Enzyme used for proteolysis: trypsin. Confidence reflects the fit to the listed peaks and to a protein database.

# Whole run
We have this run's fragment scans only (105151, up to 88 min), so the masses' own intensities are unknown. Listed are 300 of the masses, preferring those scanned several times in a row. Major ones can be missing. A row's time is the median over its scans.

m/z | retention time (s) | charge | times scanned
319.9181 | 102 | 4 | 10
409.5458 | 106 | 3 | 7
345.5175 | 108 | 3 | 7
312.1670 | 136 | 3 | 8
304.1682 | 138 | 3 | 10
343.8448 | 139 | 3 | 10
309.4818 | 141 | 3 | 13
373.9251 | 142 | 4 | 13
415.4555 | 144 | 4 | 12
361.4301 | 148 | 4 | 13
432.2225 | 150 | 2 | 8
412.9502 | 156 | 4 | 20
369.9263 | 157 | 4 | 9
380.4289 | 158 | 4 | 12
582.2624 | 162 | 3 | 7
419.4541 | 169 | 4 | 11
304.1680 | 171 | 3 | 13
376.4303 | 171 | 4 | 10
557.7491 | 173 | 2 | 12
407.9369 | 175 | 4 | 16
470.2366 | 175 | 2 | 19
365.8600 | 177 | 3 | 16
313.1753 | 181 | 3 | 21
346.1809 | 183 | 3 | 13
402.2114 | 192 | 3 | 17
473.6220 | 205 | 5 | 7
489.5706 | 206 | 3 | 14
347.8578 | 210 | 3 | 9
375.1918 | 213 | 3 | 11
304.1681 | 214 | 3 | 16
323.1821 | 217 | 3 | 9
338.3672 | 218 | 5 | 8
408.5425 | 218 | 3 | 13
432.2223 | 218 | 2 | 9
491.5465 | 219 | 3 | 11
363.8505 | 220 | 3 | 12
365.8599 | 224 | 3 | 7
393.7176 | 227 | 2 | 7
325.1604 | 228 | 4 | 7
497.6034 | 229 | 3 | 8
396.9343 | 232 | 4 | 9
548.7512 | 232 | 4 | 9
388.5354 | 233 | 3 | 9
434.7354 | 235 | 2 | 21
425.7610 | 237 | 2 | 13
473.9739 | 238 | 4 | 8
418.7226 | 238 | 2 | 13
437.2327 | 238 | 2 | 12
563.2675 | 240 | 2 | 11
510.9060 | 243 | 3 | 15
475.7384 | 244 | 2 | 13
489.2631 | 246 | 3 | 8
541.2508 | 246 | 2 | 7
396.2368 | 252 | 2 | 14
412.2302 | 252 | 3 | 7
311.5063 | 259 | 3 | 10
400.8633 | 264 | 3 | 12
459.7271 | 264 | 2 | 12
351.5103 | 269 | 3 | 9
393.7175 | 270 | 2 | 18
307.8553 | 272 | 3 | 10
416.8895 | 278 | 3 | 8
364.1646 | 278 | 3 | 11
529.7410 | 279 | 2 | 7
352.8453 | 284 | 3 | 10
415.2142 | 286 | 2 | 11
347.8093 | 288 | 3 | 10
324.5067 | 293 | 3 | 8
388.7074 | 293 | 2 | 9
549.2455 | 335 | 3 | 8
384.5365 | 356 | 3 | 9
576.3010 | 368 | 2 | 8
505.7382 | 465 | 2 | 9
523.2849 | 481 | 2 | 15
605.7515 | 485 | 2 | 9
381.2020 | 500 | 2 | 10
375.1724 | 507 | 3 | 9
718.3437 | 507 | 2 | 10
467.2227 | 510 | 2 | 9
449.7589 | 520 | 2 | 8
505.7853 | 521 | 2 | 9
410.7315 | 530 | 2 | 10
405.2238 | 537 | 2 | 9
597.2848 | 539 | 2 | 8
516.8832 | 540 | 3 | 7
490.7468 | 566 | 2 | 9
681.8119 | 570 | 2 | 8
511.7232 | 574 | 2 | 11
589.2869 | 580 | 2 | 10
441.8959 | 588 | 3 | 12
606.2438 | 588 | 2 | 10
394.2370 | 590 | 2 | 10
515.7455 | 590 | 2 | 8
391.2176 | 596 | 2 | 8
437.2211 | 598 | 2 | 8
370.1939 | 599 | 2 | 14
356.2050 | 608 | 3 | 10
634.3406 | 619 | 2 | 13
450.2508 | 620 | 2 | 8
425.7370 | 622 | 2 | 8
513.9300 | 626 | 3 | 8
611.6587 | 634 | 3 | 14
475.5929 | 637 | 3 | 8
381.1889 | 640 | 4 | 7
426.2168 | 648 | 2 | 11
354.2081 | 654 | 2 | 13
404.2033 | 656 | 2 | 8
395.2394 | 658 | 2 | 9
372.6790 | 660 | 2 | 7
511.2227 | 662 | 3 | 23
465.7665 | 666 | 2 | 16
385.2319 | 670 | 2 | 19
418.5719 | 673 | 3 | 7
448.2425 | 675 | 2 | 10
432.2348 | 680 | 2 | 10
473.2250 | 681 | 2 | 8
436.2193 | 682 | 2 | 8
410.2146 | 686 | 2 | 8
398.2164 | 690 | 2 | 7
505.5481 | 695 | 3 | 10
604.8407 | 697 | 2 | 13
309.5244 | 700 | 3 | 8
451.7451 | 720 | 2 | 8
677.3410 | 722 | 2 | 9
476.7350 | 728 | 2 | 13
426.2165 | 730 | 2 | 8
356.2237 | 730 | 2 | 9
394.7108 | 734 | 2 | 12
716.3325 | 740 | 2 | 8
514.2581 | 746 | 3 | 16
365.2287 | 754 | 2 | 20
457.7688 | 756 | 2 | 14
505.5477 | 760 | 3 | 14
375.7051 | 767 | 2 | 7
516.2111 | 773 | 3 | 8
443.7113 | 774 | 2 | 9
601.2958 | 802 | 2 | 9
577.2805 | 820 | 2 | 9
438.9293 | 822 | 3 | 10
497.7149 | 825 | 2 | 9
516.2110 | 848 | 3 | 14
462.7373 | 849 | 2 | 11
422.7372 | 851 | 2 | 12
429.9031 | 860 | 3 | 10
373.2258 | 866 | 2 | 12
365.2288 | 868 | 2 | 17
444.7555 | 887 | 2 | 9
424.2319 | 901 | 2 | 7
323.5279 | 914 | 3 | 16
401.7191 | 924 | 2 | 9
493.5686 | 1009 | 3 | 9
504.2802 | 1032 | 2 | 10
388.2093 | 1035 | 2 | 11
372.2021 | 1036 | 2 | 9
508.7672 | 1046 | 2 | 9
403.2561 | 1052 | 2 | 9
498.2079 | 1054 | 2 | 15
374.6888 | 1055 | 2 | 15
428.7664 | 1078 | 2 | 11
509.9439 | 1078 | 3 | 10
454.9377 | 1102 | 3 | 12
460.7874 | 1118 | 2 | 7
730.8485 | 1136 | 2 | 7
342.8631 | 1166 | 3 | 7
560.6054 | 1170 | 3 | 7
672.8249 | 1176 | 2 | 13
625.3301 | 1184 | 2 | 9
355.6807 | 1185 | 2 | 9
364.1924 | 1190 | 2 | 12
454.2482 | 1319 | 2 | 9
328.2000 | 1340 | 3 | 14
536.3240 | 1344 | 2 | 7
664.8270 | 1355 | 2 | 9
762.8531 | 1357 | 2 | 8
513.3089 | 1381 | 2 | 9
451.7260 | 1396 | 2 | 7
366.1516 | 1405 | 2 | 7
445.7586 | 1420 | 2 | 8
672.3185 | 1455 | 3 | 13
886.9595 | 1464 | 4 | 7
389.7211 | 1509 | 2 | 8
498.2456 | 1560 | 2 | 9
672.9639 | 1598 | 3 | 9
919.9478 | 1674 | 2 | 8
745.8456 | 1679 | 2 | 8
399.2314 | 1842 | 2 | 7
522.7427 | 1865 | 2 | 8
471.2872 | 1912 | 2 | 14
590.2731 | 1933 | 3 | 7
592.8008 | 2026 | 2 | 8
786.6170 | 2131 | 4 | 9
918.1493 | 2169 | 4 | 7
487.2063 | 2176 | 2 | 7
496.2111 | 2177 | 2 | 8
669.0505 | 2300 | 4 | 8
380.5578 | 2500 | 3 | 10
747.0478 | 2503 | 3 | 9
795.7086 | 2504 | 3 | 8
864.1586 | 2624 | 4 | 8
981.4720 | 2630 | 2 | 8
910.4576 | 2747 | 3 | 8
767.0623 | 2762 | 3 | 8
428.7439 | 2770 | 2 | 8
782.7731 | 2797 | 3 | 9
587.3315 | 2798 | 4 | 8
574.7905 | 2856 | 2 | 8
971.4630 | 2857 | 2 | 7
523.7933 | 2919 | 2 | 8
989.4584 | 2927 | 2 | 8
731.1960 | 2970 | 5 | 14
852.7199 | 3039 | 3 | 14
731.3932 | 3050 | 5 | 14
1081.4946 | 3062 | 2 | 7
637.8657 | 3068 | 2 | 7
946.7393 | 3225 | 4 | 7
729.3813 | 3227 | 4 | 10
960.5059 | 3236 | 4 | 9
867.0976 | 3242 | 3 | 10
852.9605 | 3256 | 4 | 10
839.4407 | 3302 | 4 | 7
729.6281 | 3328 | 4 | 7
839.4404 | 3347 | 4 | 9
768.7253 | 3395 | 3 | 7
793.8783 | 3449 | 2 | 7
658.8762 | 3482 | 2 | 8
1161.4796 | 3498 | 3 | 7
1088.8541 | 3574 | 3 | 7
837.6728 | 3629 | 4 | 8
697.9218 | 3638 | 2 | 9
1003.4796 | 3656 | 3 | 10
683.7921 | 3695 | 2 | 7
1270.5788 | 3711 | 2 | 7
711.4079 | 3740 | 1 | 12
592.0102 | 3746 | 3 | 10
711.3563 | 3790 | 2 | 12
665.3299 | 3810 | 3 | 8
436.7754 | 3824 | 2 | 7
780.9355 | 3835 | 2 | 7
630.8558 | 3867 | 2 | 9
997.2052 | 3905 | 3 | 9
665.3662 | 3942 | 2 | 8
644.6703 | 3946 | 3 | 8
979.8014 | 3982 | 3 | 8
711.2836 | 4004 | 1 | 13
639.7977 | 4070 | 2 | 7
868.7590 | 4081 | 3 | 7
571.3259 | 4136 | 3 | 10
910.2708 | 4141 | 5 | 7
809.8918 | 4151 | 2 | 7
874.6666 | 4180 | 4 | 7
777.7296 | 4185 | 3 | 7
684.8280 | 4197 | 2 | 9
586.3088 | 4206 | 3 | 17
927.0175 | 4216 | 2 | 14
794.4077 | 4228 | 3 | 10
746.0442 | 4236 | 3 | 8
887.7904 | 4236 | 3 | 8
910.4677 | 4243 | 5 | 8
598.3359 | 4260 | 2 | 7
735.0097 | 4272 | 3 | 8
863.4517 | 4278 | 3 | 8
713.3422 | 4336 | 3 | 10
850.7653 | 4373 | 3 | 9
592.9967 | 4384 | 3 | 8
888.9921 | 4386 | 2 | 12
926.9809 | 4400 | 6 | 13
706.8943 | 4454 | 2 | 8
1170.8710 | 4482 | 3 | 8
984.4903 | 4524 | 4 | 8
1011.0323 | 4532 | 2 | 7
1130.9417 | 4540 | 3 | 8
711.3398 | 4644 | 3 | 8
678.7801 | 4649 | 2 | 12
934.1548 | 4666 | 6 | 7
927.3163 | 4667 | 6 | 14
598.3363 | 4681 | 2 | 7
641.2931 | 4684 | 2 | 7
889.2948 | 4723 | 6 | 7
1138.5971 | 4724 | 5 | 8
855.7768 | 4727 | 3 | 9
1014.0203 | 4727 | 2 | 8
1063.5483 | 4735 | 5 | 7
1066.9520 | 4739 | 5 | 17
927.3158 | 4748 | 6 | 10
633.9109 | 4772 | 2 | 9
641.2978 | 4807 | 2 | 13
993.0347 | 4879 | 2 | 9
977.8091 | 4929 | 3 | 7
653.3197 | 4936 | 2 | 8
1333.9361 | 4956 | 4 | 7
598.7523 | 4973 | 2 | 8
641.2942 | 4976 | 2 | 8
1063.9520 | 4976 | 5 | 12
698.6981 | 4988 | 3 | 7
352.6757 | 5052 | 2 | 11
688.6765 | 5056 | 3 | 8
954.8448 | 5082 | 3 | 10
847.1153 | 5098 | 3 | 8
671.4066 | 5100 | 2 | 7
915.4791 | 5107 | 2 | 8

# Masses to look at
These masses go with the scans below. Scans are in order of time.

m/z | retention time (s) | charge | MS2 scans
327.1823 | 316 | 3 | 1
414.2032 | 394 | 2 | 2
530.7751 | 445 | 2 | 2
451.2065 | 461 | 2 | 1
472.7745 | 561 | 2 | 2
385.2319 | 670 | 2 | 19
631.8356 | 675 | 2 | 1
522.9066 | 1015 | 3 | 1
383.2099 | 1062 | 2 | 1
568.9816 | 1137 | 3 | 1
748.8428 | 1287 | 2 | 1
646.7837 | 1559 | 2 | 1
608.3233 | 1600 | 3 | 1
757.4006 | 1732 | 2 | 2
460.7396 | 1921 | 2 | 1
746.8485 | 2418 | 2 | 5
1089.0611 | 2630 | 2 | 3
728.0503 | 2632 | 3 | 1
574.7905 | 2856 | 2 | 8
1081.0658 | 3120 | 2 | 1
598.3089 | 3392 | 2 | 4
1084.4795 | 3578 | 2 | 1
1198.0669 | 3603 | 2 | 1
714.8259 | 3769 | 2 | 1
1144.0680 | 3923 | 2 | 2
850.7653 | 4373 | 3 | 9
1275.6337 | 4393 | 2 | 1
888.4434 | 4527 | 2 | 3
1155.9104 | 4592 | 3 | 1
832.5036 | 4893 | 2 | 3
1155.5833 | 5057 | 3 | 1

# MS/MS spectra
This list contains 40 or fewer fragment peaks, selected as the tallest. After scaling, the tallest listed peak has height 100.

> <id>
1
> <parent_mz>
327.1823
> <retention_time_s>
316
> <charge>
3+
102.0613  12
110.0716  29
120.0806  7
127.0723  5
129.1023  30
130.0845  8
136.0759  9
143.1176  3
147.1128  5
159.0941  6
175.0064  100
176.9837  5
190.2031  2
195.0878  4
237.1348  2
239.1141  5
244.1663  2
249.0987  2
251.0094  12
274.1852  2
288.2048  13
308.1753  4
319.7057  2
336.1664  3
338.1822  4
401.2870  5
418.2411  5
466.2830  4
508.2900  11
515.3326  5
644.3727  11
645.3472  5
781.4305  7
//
Likeliest peptide: PTHENIIR
How sure: 99%
Alternatives: -
Peak assignments: 110.0716 = immonium H, 288.2048 = y2, 644.3727 = y5, 781.4305 = y6, 515.3326 = y4, 401.2870 = y3, 308.1753 = a3, 336.1664 = b3

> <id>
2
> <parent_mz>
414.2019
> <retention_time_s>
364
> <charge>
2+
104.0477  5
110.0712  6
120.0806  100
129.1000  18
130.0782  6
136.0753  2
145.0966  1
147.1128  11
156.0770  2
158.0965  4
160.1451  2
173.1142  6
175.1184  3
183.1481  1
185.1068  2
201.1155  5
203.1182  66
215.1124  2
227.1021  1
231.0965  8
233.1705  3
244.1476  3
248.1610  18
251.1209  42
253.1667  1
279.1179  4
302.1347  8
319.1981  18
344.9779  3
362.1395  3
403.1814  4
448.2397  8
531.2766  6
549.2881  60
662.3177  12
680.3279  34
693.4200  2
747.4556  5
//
Likeliest peptide: FMTEATK
How sure: 99%
Alternatives: -
Peak assignments: 120.0806 = immonium F, 549.2881 = y5, 251.1209 = a2, 680.3279 = y6, 319.1981 = y3, 248.1610 = y2, 662.3177 = y6-H2O, 147.1128 = y1, 231.0965 = int. TE, 302.1347 = int. TEA, 448.2397 = y4, 531.2766 = y5-H2O, 403.1814 = int. TEAT, 279.1179 = b2, 362.1395 = int. MTE

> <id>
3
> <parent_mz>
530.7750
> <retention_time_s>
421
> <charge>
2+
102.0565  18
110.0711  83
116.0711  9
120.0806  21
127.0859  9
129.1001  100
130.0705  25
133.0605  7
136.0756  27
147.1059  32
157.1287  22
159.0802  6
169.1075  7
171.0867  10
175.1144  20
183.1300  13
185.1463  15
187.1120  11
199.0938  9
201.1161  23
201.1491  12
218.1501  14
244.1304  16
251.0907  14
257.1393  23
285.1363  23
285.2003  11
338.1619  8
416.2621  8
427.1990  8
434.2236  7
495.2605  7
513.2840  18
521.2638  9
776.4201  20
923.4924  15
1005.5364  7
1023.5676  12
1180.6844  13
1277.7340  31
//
Likeliest peptide: HFAALSTN[+0.9840]AK
How sure: 95%
Alternatives: -
Peak assignments: 110.0711 = immonium H, 285.1363 = b2, 257.1393 = a2, 120.0806 = immonium F, 776.4201 = y8, 923.4924 = y9, 218.1501 = y2, 521.2638 = y5, 338.1619 = b3-H2O, 434.2236 = y4

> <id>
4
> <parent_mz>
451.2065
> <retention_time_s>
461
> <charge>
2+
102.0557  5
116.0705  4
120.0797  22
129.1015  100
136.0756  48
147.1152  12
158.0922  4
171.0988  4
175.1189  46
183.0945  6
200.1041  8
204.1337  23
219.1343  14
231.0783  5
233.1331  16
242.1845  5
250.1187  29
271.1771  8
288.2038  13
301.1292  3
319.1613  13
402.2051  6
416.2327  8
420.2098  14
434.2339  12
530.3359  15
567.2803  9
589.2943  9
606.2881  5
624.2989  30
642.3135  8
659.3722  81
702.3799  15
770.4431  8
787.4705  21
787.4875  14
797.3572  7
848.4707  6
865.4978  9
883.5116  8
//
Likeliest peptide: NYGFTN[+0.9840]GK
How sure: 99%
Alternatives: -
Peak assignments: 129.1015 = y1-H2O, 136.0756 = immonium Y, 624.2989 = y6, 250.1187 = a2, 204.1337 = y2, 120.0797 = immonium F, 420.2098 = y4, 319.1613 = y3, 147.1152 = y1, 567.2803 = y5, 402.2051 = y4-H2O, 606.2881 = y6-H2O

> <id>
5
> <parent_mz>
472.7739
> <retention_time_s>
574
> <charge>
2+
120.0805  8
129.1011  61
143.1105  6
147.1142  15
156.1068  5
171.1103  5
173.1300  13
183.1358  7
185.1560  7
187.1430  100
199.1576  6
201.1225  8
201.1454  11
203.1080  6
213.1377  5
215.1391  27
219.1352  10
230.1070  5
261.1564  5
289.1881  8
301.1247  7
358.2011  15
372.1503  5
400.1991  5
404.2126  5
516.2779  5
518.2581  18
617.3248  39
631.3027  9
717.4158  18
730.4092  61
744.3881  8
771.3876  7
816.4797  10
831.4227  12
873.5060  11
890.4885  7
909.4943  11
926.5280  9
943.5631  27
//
Likeliest peptide: TLIVNDAAK
How sure: 99%
Alternatives: -
Peak assignments: 187.1430 = a2, 730.4092 = y7, 129.1011 = y1-H2O, 617.3248 = y6, 215.1391 = b2, 518.2581 = y5, 147.1142 = y1, 201.1225 = y2-NH3, 289.1881 = y3, 404.2126 = y4, 372.1503 = int. NDAA

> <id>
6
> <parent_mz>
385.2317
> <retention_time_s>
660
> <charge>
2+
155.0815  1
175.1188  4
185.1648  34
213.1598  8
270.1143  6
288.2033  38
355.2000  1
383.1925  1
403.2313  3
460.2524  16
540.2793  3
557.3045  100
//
Likeliest peptide: IVPGDLR
How sure: 95%
Alternatives: -
Peak assignments: 557.3045 = y5, 288.2033 = y2, 185.1648 = a2, 460.2524 = y4, 213.1598 = b2, 175.1188 = y1, 540.2793 = y5-NH3, 403.2313 = y3, 383.1925 = int. PGDL, 155.0815 = int. PG

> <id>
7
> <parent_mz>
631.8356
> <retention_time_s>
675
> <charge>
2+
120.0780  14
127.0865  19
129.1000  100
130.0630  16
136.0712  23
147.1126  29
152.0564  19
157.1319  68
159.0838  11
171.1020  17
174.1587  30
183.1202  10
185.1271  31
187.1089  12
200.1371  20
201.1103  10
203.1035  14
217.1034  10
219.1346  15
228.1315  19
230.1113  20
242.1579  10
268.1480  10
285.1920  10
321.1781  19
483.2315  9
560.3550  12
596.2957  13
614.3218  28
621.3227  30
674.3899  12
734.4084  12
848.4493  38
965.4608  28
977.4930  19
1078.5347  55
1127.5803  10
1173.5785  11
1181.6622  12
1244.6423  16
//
Likeliest peptide: AITENLNSVSSK
How sure: 99%
Alternatives: -
Peak assignments: 157.1319 = a2, 1078.5347 = y10, 848.4493 = y8, 185.1271 = b2, 621.3227 = y6, 147.1126 = y1, 321.1781 = y3, 977.4930 = y9, 734.4084 = y7

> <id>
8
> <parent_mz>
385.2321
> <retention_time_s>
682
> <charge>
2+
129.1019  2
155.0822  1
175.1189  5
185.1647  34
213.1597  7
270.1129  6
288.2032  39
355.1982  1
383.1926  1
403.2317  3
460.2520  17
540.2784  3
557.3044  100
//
Same precursor as scan 6 and at about the same time. Shared peaks include that scan's b2, y1, y2, y3, y4 and y5.
Likeliest peptide: IVPGDLR
How sure: 95%
Alternatives: -
Peak assignments: 557.3044 = y5, 288.2032 = y2, 185.1647 = a2, 460.2520 = y4, 213.1597 = b2, 175.1189 = y1, 540.2784 = y5-NH3, 403.2317 = y3, 383.1926 = int. PGDL, 155.0822 = int. PG

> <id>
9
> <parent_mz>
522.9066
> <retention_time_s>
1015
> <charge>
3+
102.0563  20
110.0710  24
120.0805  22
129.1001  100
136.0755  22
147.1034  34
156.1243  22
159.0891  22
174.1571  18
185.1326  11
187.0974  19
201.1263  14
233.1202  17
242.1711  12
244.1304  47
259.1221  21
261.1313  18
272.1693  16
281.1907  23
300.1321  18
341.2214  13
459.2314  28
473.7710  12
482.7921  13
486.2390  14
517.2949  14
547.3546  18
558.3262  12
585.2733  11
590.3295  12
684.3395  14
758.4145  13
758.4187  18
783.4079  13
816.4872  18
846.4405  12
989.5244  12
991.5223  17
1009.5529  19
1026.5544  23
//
Likeliest peptide: LWGEVTNNESM[+15.9949]NR picked at isotope +1
How sure: 35%
Alternatives: -
Peak assignments: 459.2314 = y4-CH4SO, 159.0891 = immonium W, 102.0563 = immonium E, 486.2390 = b4

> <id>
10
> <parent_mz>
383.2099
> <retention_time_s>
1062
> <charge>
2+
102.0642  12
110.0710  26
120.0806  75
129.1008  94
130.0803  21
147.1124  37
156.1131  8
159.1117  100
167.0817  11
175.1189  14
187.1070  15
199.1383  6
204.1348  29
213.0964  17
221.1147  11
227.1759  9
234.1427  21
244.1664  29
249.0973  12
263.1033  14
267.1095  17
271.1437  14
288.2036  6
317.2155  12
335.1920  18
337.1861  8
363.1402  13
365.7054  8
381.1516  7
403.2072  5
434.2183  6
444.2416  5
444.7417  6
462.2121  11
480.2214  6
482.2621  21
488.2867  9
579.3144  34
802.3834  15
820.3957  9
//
Likeliest peptide: SVDFIGK
How sure: 95%
Alternatives: -
Peak assignments: 159.1117 = a2, 129.1008 = y1-H2O, 120.0806 = immonium F, 147.1124 = y1, 579.3144 = y5, 204.1348 = y2, 187.1070 = b2, 317.2155 = y3

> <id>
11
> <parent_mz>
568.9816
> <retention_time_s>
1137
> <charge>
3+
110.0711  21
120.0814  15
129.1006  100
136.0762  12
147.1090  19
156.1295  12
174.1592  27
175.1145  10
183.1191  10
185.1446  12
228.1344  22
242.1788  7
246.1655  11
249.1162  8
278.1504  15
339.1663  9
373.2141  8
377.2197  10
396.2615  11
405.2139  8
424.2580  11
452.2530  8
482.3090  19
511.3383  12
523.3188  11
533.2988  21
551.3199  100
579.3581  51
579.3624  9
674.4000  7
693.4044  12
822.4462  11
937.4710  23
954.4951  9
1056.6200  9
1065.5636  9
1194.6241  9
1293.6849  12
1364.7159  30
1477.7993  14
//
Likeliest peptide: GAVLAVEKDENPPPIR
How sure: 99%
Alternatives: -
Peak assignments: 1364.7159 = y12, 937.4710 = y8, 228.1344 = b3, 482.3090 = y4, 1477.7993 = y13, 693.4044 = y6, 1293.6849 = y11, 822.4462 = y7, 579.3624 = y5, 1065.5636 = y9

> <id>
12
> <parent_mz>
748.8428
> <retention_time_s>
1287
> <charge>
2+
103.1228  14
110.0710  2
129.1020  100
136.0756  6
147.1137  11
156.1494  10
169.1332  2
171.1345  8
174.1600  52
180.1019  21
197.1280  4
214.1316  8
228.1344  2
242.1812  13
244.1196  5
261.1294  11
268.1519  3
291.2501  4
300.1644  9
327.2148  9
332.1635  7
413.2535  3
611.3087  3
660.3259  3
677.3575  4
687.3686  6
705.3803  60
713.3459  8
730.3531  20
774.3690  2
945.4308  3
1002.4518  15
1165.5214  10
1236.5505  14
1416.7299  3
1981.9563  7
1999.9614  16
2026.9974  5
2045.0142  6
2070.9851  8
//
Likeliest peptide: LM[+15.9949]AYGGNYDSYVK
How sure: 99%
Alternatives: -
Peak assignments: 129.1020 = y1-H2O, 1002.4518 = y9, 1236.5505 = y11, 147.1137 = y1, 261.1294 = b2, 1165.5214 = y10, 332.1635 = b3, 136.0756 = immonium Y, 197.1280 = b2-CH4SO, 945.4308 = y8, 611.3087 = y5, 774.3690 = y6

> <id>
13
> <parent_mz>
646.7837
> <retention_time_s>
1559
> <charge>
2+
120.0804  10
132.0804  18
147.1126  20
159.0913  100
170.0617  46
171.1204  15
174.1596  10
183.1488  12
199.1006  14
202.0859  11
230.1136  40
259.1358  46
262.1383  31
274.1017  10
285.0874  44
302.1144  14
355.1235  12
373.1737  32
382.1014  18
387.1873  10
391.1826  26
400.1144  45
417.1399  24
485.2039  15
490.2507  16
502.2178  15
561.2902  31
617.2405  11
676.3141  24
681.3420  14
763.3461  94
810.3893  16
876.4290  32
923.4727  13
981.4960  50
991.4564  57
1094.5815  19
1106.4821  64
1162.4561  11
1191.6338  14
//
Likeliest peptide: WDDISDAVEDK
How sure: 99%
Alternatives: -
Peak assignments: 159.0913 = immonium W, 763.3461 = y7, 1106.4821 = y10, 991.4564 = y9, 373.1737 = y3-H2O, 876.4290 = y8, 262.1383 = y2, 561.2902 = y5, 391.1826 = y3, 676.3141 = y6, 417.1399 = b3, 147.1126 = y1, 490.2507 = y4, 302.1144 = b2, 274.1017 = int. SDA, 387.1873 = int. ISDA

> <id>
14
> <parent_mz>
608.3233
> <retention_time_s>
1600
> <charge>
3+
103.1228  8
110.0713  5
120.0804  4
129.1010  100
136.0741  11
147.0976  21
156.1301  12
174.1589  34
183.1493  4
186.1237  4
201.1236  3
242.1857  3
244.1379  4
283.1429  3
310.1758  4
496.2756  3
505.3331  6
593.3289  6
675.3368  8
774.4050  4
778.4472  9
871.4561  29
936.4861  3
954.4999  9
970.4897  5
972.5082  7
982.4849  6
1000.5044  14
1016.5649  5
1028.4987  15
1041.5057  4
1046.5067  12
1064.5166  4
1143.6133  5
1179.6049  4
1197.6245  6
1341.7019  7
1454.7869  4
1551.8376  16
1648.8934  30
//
Likeliest peptide: SSPPIGLDGKPVTTYYK
How sure: 99%
Alternatives: -
Peak assignments: 129.1010 = y1-H2O, 1648.8934 = y15, 871.4561 = y7, 1551.8376 = y14, 136.0741 = immonium Y, 675.3368 = y5, 1341.7019 = y12, 593.3289 = int. PPIGLD, 1454.7869 = y13, 310.1758 = y2, 774.4050 = y6, 496.2756 = int. PIGLD

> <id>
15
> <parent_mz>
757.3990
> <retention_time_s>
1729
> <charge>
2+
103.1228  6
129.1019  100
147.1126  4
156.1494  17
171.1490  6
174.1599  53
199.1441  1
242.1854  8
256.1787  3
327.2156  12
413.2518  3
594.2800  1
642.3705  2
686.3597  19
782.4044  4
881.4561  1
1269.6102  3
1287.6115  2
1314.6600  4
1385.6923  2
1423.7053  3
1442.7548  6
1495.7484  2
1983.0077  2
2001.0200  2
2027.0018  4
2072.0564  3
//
Likeliest peptide: not identified

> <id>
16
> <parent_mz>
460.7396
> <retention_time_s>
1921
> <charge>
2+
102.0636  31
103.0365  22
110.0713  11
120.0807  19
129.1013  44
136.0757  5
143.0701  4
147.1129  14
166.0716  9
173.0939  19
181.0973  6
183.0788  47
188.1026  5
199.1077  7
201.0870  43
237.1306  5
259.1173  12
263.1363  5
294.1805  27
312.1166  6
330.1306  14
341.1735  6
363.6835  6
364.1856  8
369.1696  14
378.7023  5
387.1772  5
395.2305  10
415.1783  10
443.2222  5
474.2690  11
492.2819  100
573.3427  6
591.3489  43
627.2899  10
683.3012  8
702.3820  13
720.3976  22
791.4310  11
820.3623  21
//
Likeliest peptide: [+42.0106]-SAEVPTFK
How sure: 99%
Alternatives: -
Peak assignments: 492.2819 = y4, 183.0788 = b2-H2O, 129.1013 = y1-H2O, 201.0870 = b2, 591.3489 = y5, 294.1805 = y2, 720.3976 = y6, 120.0807 = immonium F, 173.0939 = a2, 147.1129 = y1, 330.1306 = b3, 702.3820 = y6-H2O, 474.2690 = y4-H2O, 791.4310 = y7, 395.2305 = y3, 627.2899 = b6, 199.1077 = int. PT, 573.3427 = y5-H2O, 181.0973 = int. PT-H2O, 312.1166 = b3-H2O

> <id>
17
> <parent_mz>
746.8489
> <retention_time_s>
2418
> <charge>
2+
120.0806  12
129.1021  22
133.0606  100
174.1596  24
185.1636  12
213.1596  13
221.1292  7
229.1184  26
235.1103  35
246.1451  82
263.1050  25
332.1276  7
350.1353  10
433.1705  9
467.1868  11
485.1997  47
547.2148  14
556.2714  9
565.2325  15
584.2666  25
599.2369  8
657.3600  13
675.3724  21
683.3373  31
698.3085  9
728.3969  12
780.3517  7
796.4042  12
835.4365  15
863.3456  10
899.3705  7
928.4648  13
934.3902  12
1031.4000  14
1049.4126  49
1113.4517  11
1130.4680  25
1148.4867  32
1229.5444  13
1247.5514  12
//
Likeliest peptide: DFSTNPNSADVVLN
How sure: 99%
Alternatives: -
Peak assignments: 133.0606 = y1, 246.1451 = y2, 1049.4126 = b10, 485.1997 = int. PNSAD, 235.1103 = a2, 1148.4867 = b11, 229.1184 = y2-NH3, 1130.4680 = b11-H2O, 584.2666 = int. PNSADV, 263.1050 = b2, 565.2325 = b5, 1031.4000 = b10-H2O, 547.2148 = b5-H2O, 213.1596 = int. VL, 1229.5444 = b12-H2O, 928.4648 = y9, 120.0806 = immonium F, 934.3902 = b9, 185.1636 = int. VL-CO, 1247.5514 = b12, 350.1353 = b3, 863.3456 = b8, 433.1705 = b4-H2O, 332.1276 = b3-H2O

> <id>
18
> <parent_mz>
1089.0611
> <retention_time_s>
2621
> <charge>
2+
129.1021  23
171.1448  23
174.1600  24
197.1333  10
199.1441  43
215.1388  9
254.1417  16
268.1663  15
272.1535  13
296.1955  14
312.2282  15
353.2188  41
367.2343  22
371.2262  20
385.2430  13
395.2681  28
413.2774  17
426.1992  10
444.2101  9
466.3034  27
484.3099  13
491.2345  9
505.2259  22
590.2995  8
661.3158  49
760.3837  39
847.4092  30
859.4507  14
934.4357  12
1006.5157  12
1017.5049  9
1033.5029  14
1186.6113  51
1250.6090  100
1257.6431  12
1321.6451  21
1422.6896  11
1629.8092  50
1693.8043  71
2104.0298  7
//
Likeliest peptide: VVITAPSSTAPM[+15.9949]FVVGVNEDK
How sure: 99%
Alternatives: -
Peak assignments: 1250.6090 = y11, 1693.8043 = y16, 1186.6113 = y11-CH4SO, 1629.8092 = y16-CH4SO, 661.3158 = y6, 199.1441 = b2, 760.3837 = y7, 847.4092 = y16^2+, 395.2681 = b4-H2O, 466.3034 = b5-H2O, 129.1021 = y1-H2O, 505.2259 = y4, 1321.6451 = y12, 413.2774 = b4, 312.2282 = b3, 859.4507 = y8, 484.3099 = b5, 385.2430 = int. VITA, 1006.5157 = y9, 1257.6431 = y12-CH4SO, 1422.6896 = y13, 444.2101 = int. PSSTA, 215.1388 = int. IT, 491.2345 = int. PM[+15.9949]FV, 590.2995 = int. PM[+15.9949]FVV

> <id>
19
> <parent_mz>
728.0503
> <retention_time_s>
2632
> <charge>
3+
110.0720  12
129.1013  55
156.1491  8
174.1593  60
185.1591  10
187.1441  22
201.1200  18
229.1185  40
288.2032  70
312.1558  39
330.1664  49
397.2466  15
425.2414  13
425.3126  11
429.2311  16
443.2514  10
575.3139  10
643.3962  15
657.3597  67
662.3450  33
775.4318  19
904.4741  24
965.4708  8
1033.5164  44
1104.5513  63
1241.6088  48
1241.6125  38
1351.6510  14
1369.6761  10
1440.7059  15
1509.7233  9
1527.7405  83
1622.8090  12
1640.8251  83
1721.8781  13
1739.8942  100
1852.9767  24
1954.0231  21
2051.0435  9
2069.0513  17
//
Likeliest peptide: IDTIVISAQHAEEISTADLR
How sure: 99%
Alternatives: -
Peak assignments: 1739.8942 = y16, 1527.7405 = y14, 1640.8251 = y15, 288.2032 = y2, 1104.5513 = y10, 330.1664 = b3, 1033.5164 = y9, 229.1185 = b2, 312.1558 = b3-H2O, 1241.6125 = y11, 662.3450 = y6, 904.4741 = y8, 1852.9767 = y17, 1954.0231 = y18, 775.4318 = y7, 2069.0513 = y19, 429.2311 = int. DTIV, 1440.7059 = y13, 1351.6510 = y12-H2O, 1721.8781 = y16-H2O, 425.2414 = b4-H2O, 1622.8090 = y15-H2O, 110.0720 = immonium H, 1369.6761 = y12, 443.2514 = b4, 575.3139 = y5, 1509.7233 = y14-H2O, 2051.0435 = y19-H2O

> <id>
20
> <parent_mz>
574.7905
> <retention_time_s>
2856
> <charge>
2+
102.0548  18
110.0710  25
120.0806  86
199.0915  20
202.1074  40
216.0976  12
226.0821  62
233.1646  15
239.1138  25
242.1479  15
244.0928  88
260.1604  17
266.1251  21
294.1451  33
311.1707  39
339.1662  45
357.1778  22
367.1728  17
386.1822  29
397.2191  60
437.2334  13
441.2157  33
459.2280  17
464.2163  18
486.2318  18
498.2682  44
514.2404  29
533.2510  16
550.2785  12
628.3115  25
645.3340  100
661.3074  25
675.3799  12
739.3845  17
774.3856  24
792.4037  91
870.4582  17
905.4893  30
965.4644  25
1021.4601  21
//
Likeliest peptide: ENLFFTHQL
How sure: 99%
Alternatives: -
Peak assignments: 645.3340 = y5, 792.4037 = y6, 244.0928 = b2, 120.0806 = immonium F, 226.0821 = b2-H2O, 397.2191 = y3, 339.1662 = b3-H2O, 498.2682 = y4, 905.4893 = y7, 386.1822 = int. FTH, 514.2404 = int. FTHQ, 628.3115 = y5-NH3, 239.1138 = int. TH, 110.0710 = immonium H, 357.1778 = b3, 266.1251 = int. HQ, 102.0548 = a1, 486.2318 = b4-H2O, 367.1728 = int. THQ, 260.1604 = y2, 533.2510 = int. FFTH, 242.1479 = y2-H2O, 216.0976 = a2

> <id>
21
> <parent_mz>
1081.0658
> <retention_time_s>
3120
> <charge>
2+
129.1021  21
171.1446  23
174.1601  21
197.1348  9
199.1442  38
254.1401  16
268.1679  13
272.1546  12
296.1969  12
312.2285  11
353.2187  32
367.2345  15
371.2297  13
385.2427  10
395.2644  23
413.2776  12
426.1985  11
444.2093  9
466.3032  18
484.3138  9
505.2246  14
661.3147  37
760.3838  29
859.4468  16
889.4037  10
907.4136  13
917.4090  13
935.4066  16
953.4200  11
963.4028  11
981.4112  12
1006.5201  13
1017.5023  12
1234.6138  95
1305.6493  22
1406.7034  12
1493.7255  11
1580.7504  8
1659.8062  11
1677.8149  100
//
Compared with scan 18, the neutral mass is about 15.99 Da lighter. The peaks in common include scan 18's b3, b4, b5, y4, y6, y7, y8 and y9. Moved by the same mass: scan 18's y11 to 1234.6138, y12 to 1305.6493, y13 to 1406.7034, y16 to 1677.8149.
Likeliest peptide: VVITAPSSTAPMFVVGVNEDK
How sure: 99%
Alternatives: -
Peak assignments: 1677.8149 = y16, 1234.6138 = y11, 199.1442 = b2, 661.3147 = y6, 760.3838 = y7, 395.2644 = b4-H2O, 1305.6493 = y12, 129.1021 = y1-H2O, 466.3032 = b5-H2O, 859.4468 = y8, 505.2246 = y4, 1006.5201 = y9, 1406.7034 = y13, 413.2776 = b4, 312.2285 = b3, 1659.8062 = y16-H2O, 1493.7255 = y14, 385.2427 = int. VITA, 444.2093 = int. PSSTA, 484.3138 = b5, 1580.7504 = y15

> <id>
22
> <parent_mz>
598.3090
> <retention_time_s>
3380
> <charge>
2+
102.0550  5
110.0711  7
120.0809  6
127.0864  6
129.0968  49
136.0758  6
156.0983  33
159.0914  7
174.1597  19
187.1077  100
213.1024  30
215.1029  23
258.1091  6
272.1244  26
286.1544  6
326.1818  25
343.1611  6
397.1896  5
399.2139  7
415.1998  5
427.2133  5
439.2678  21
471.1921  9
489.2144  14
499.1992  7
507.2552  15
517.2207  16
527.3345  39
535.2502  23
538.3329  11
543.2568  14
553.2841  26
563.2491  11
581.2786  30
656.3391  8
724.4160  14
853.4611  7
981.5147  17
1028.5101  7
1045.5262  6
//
Likeliest peptide: DVGAEWVILGH
How sure: 99%
Alternatives: -
Peak assignments: 187.1077 = a2, 213.1024 = y2, 272.1244 = b3, 326.1818 = y3, 215.1029 = b2, 439.2678 = y4, 981.5147 = y9, 724.4160 = y6, 538.3329 = y5, 159.0914 = immonium W, 110.0711 = immonium H, 853.4611 = y7, 286.1544 = int. WV, 343.1611 = b4, 258.1091 = int. GAE, 397.1896 = int. EWV-H2O, 415.1998 = int. EWV, 102.0550 = immonium E

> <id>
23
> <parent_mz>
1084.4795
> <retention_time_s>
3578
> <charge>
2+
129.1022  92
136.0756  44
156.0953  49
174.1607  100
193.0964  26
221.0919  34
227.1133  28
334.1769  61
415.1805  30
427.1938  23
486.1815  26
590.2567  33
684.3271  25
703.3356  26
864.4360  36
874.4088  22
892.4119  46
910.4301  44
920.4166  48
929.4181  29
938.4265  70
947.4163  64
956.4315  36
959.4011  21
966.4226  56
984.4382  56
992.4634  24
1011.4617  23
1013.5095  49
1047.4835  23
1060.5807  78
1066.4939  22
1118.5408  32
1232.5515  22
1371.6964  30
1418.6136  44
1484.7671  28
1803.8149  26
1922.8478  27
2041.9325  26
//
Likeliest peptide: VGEEQKEESESADPEEAFR picked at isotope +2
How sure: 30%
Alternatives: -
Peak assignments: 129.1022 = a2, 1418.6136 = b13, 415.1805 = b4, 929.4181 = b8, 1232.5515 = b11

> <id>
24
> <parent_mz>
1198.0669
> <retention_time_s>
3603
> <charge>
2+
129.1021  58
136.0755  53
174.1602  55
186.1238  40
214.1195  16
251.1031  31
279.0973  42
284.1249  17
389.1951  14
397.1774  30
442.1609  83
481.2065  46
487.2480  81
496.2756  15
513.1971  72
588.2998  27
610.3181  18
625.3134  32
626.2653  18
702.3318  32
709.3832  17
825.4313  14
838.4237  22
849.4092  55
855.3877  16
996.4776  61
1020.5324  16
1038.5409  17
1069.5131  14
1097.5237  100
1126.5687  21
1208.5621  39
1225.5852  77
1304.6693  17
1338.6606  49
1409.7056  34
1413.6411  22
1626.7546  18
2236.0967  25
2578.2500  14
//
Likeliest peptide: LDMGKDYYALQTFFNTPNEK
How sure: 90%
Alternatives: -
Peak assignments: 1097.5237 = y9, 442.1609 = int. DYY, 487.2480 = y4, 1225.5852 = y10, 513.1971 = int. DYYA, 996.4776 = y8, 129.1021 = y1-H2O, 849.4092 = y7, 136.0755 = immonium Y, 1338.6606 = y11, 279.0973 = int. DY, 186.1238 = int. GK, 1208.5621 = y10-NH3, 1409.7056 = y12, 251.1031 = int. DY-CO, 588.2998 = y5

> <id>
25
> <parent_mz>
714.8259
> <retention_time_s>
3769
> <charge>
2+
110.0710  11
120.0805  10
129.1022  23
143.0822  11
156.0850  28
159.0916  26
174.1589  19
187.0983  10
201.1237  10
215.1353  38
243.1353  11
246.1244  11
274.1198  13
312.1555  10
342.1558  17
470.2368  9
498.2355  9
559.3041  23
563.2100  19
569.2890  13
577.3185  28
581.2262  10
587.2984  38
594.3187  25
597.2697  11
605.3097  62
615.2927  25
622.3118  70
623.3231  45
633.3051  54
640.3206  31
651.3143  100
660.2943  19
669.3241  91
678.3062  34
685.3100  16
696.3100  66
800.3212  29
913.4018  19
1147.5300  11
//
Likeliest peptide: ELSWIDVEDWH
How sure: 80%
Alternatives: -
Peak assignments: 215.1353 = a2, 800.3212 = y6, 159.0916 = immonium W, 913.4018 = y7, 342.1558 = y2, 243.1353 = b2, 110.0710 = immonium H, 312.1555 = b3-H2O, 498.2355 = b4-H2O

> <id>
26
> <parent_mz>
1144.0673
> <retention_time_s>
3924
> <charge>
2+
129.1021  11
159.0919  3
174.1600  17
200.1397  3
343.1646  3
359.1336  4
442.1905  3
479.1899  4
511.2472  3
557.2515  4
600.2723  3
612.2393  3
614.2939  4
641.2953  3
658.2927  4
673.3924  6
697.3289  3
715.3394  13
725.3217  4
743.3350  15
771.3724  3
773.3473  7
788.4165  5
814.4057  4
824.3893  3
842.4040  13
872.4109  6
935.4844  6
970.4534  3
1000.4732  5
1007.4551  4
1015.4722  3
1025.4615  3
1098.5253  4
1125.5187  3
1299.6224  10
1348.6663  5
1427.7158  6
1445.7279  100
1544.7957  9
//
Likeliest peptide: AAIEDGWVPGENLFDVQEAVK
How sure: 90%
Alternatives: -
Peak assignments: 1445.7279 = y13, 743.3350 = b7, 715.3394 = a7, 842.4040 = b8, 129.1021 = y1-H2O, 1544.7957 = y14, 935.4844 = y8, 673.3924 = y6, 1427.7158 = y13-H2O, 788.4165 = y7, 1348.6663 = y12, 557.2515 = b6, 725.3217 = b7-H2O, 359.1336 = int. DGW, 814.4057 = a8, 511.2472 = int. PGENL, 1125.5187 = b11, 159.0919 = immonium W, 824.3893 = b8-H2O

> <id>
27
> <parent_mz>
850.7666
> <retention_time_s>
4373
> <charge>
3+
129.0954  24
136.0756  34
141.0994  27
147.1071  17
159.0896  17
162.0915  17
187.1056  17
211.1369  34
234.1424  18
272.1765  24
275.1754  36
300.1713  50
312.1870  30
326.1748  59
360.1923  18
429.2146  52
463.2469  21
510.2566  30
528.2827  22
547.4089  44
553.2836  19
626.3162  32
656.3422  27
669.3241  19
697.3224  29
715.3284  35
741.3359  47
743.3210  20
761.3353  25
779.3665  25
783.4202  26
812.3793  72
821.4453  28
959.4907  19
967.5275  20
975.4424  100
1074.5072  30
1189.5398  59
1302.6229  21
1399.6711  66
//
Likeliest peptide: LWEVQPLTPSPLDVYADYASASK
How sure: 99%
Alternatives: -
Peak assignments: 975.4424 = y9, 812.3793 = y8, 1399.6711 = y13, 1189.5398 = y11, 429.2146 = b3, 300.1713 = b2, 741.3359 = y7, 136.0756 = immonium Y, 626.3162 = y6, 510.2566 = int. PSPLD, 1074.5072 = y10, 656.3422 = b5, 272.1765 = a2, 528.2827 = b4, 463.2469 = y5, 1302.6229 = y12, 967.5275 = b8, 234.1424 = y2, 159.0896 = immonium W

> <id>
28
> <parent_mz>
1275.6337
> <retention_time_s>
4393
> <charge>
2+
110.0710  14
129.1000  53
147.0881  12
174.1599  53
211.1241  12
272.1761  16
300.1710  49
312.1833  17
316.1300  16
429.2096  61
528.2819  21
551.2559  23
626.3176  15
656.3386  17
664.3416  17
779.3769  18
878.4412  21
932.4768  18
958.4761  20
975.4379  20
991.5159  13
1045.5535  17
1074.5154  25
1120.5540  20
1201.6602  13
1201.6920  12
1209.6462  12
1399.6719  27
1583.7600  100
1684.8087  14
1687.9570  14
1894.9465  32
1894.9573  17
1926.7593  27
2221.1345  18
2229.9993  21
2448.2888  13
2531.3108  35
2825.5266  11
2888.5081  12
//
The same neutral mass as scan 27, at another charge and at about the same time. Recurring here: that scan's b2, b3, b4, b5, y6, y9, y10 and y13.
Likeliest peptide: LWEVQPLTPSPLDVYADYASASK
How sure: 90%
Alternatives: -
Peak assignments: 1583.7600 = y15, 429.2096 = b3, 300.1710 = b2, 1894.9465 = y18, 1399.6719 = y13, 1074.5154 = y10, 528.2819 = b4, 975.4379 = y9, 656.3386 = b5, 272.1761 = a2, 316.1300 = int. WE, 626.3176 = y6, 1684.8087 = y16

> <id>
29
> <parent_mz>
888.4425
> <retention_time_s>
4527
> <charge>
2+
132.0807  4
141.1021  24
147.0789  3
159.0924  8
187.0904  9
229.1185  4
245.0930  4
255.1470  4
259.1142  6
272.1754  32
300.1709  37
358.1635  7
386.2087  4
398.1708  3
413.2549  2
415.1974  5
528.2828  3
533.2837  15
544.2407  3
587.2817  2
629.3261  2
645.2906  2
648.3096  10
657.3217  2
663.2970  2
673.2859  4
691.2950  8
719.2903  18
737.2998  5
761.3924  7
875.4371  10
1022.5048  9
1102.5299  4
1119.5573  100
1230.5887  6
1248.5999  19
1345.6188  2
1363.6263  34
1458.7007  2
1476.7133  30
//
Likeliest peptide: LWLDEPFNLDFNPR
How sure: 99%
Alternatives: -
Peak assignments: 1119.5573 = y9, 300.1709 = b2, 1363.6263 = y11, 1476.7133 = y12, 1248.5999 = y10, 533.2837 = y4, 648.3096 = y5, 875.4371 = y7, 1022.5048 = y8, 159.0924 = immonium W, 358.1635 = int. LDE, 761.3924 = y6, 1230.5887 = y10-H2O, 415.1974 = int. WLD, 229.1185 = int. LD, 1102.5299 = y9-NH3, 255.1470 = y2-NH3, 544.2407 = int. WLDE, 528.2828 = b4, 657.3217 = b5, 1458.7007 = y12-H2O, 1345.6188 = y11-H2O, 413.2549 = b3, 587.2817 = int. PFNLD, 629.3261 = a5

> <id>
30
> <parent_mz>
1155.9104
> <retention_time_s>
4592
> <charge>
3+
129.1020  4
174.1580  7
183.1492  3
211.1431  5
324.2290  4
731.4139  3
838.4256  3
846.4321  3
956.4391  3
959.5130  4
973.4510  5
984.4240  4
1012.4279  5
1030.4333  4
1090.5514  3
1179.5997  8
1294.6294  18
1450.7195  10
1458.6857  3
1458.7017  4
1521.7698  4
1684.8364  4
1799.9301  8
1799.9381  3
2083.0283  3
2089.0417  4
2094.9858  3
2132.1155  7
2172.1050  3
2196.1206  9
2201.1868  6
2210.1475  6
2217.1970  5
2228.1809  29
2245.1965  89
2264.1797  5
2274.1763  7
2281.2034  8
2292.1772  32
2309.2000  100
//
Likeliest peptide: QNQYSPLAAEEQVPLIYAGVN[+0.9840]GYLDNIELSR
How sure: 90%
Alternatives: -
Peak assignments: 1294.6294 = y11, 1450.7195 = y13, 1179.5997 = y10, 1521.7698 = y14, 1684.8364 = y15, 959.5130 = y8, 731.4139 = y6, 846.4321 = y7, 956.4391 = b9-NH3, 2172.1050 = b20, 1458.6857 = b13

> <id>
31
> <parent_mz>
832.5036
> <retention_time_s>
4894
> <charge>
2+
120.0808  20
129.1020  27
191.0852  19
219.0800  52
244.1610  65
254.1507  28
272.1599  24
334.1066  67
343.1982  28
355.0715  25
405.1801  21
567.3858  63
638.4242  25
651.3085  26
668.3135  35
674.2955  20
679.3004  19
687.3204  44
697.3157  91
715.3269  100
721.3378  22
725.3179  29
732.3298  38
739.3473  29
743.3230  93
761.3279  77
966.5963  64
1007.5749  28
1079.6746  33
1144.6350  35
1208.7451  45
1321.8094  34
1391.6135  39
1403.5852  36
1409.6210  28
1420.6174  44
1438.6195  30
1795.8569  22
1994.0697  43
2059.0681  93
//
Likeliest peptide: ASLALEITNLAPLLPK
How sure: 99%
Alternatives: -
Peak assignments: 244.1610 = y2, 966.5963 = y9, 567.3858 = y5, 1321.8094 = y12, 1079.6746 = y10, 343.1982 = b4, 254.1507 = b3-H2O, 129.1020 = y1-H2O, 638.4242 = y6, 272.1599 = b3

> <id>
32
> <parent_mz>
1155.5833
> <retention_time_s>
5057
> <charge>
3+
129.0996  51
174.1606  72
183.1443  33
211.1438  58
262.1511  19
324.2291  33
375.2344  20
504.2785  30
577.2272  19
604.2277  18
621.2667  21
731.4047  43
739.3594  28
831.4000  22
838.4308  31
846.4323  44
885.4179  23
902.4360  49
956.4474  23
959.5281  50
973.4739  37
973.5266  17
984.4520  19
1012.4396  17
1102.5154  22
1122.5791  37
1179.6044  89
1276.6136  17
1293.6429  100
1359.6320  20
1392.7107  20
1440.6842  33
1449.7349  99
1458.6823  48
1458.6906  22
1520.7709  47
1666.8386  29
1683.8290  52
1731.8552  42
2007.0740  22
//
Against scan 30, the neutral mass is about 0.98 Da lighter. Recurring here: scan 30's b13, y6, y7 and y10. Moved by the same mass: that scan's y11 to 1293.6429, y13 to 1449.7349, y14 to 1520.7709, y15 to 1683.8290.
Likeliest peptide: QNQYSPLAAEEQVPLIYAGVNGYLDNIELSR
How sure: 99%
Alternatives: -
Peak assignments: 1293.6429 = y11, 1449.7349 = y13, 1179.6044 = y10, 211.1438 = int. PL, 1683.8290 = y15, 902.4360 = b8, 1458.6823 = b13, 1520.7709 = y14, 846.4323 = y7, 731.4047 = y6, 1122.5791 = y9, 973.4739 = b9, 1440.6842 = b13-H2O, 324.2291 = int. PLI, 504.2785 = y4, 956.4474 = b9-NH3, 885.4179 = b8-NH3, 1102.5154 = b10, 831.4000 = b7, 621.2667 = b5, 375.2344 = y3, 1392.7107 = y12, 262.1511 = y2, 1276.6136 = y11-NH3

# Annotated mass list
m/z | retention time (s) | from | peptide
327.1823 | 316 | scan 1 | PTHENIIR
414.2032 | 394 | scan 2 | FMTEATK
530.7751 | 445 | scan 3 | HFAALSTN[+0.9840]AK
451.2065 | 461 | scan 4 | NYGFTN[+0.9840]GK
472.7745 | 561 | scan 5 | TLIVNDAAK
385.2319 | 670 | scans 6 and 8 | IVPGDLR
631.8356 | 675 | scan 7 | AITENLNSVSSK
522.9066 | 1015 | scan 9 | LWGEVTNNESM[+15.9949]NR picked at isotope +1 (only a guess)
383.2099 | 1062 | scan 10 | SVDFIGK
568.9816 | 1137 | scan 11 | GAVLAVEKDENPPPIR
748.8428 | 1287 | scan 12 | LM[+15.9949]AYGGNYDSYVK
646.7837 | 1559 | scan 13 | WDDISDAVEDK
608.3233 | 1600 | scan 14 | SSPPIGLDGKPVTTYYK
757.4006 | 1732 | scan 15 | unknown
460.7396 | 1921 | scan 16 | [+42.0106]-SAEVPTFK
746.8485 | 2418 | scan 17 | DFSTNPNSADVVLN
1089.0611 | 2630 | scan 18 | VVITAPSSTAPM[+15.9949]FVVGVNEDK
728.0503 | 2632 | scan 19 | IDTIVISAQHAEEISTADLR
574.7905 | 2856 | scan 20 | ENLFFTHQL
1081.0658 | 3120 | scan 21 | VVITAPSSTAPMFVVGVNEDK
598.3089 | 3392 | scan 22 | DVGAEWVILGH
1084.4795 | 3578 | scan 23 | VGEEQKEESESADPEEAFR picked at isotope +2 (only a guess)
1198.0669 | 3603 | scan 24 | LDMGKDYYALQTFFNTPNEK
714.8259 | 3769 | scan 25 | ELSWIDVEDWH (uncertain)
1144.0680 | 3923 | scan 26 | AAIEDGWVPGENLFDVQEAVK
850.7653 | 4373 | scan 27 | LWEVQPLTPSPLDVYADYASASK
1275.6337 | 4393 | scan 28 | LWEVQPLTPSPLDVYADYASASK
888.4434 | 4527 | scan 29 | LWLDEPFNLDFNPR
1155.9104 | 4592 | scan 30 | QNQYSPLAAEEQVPLIYAGVN[+0.9840]GYLDNIELSR
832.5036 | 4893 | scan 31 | ASLALEITNLAPLLPK
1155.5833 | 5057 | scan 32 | QNQYSPLAAEEQVPLIYAGVNGYLDNIELSR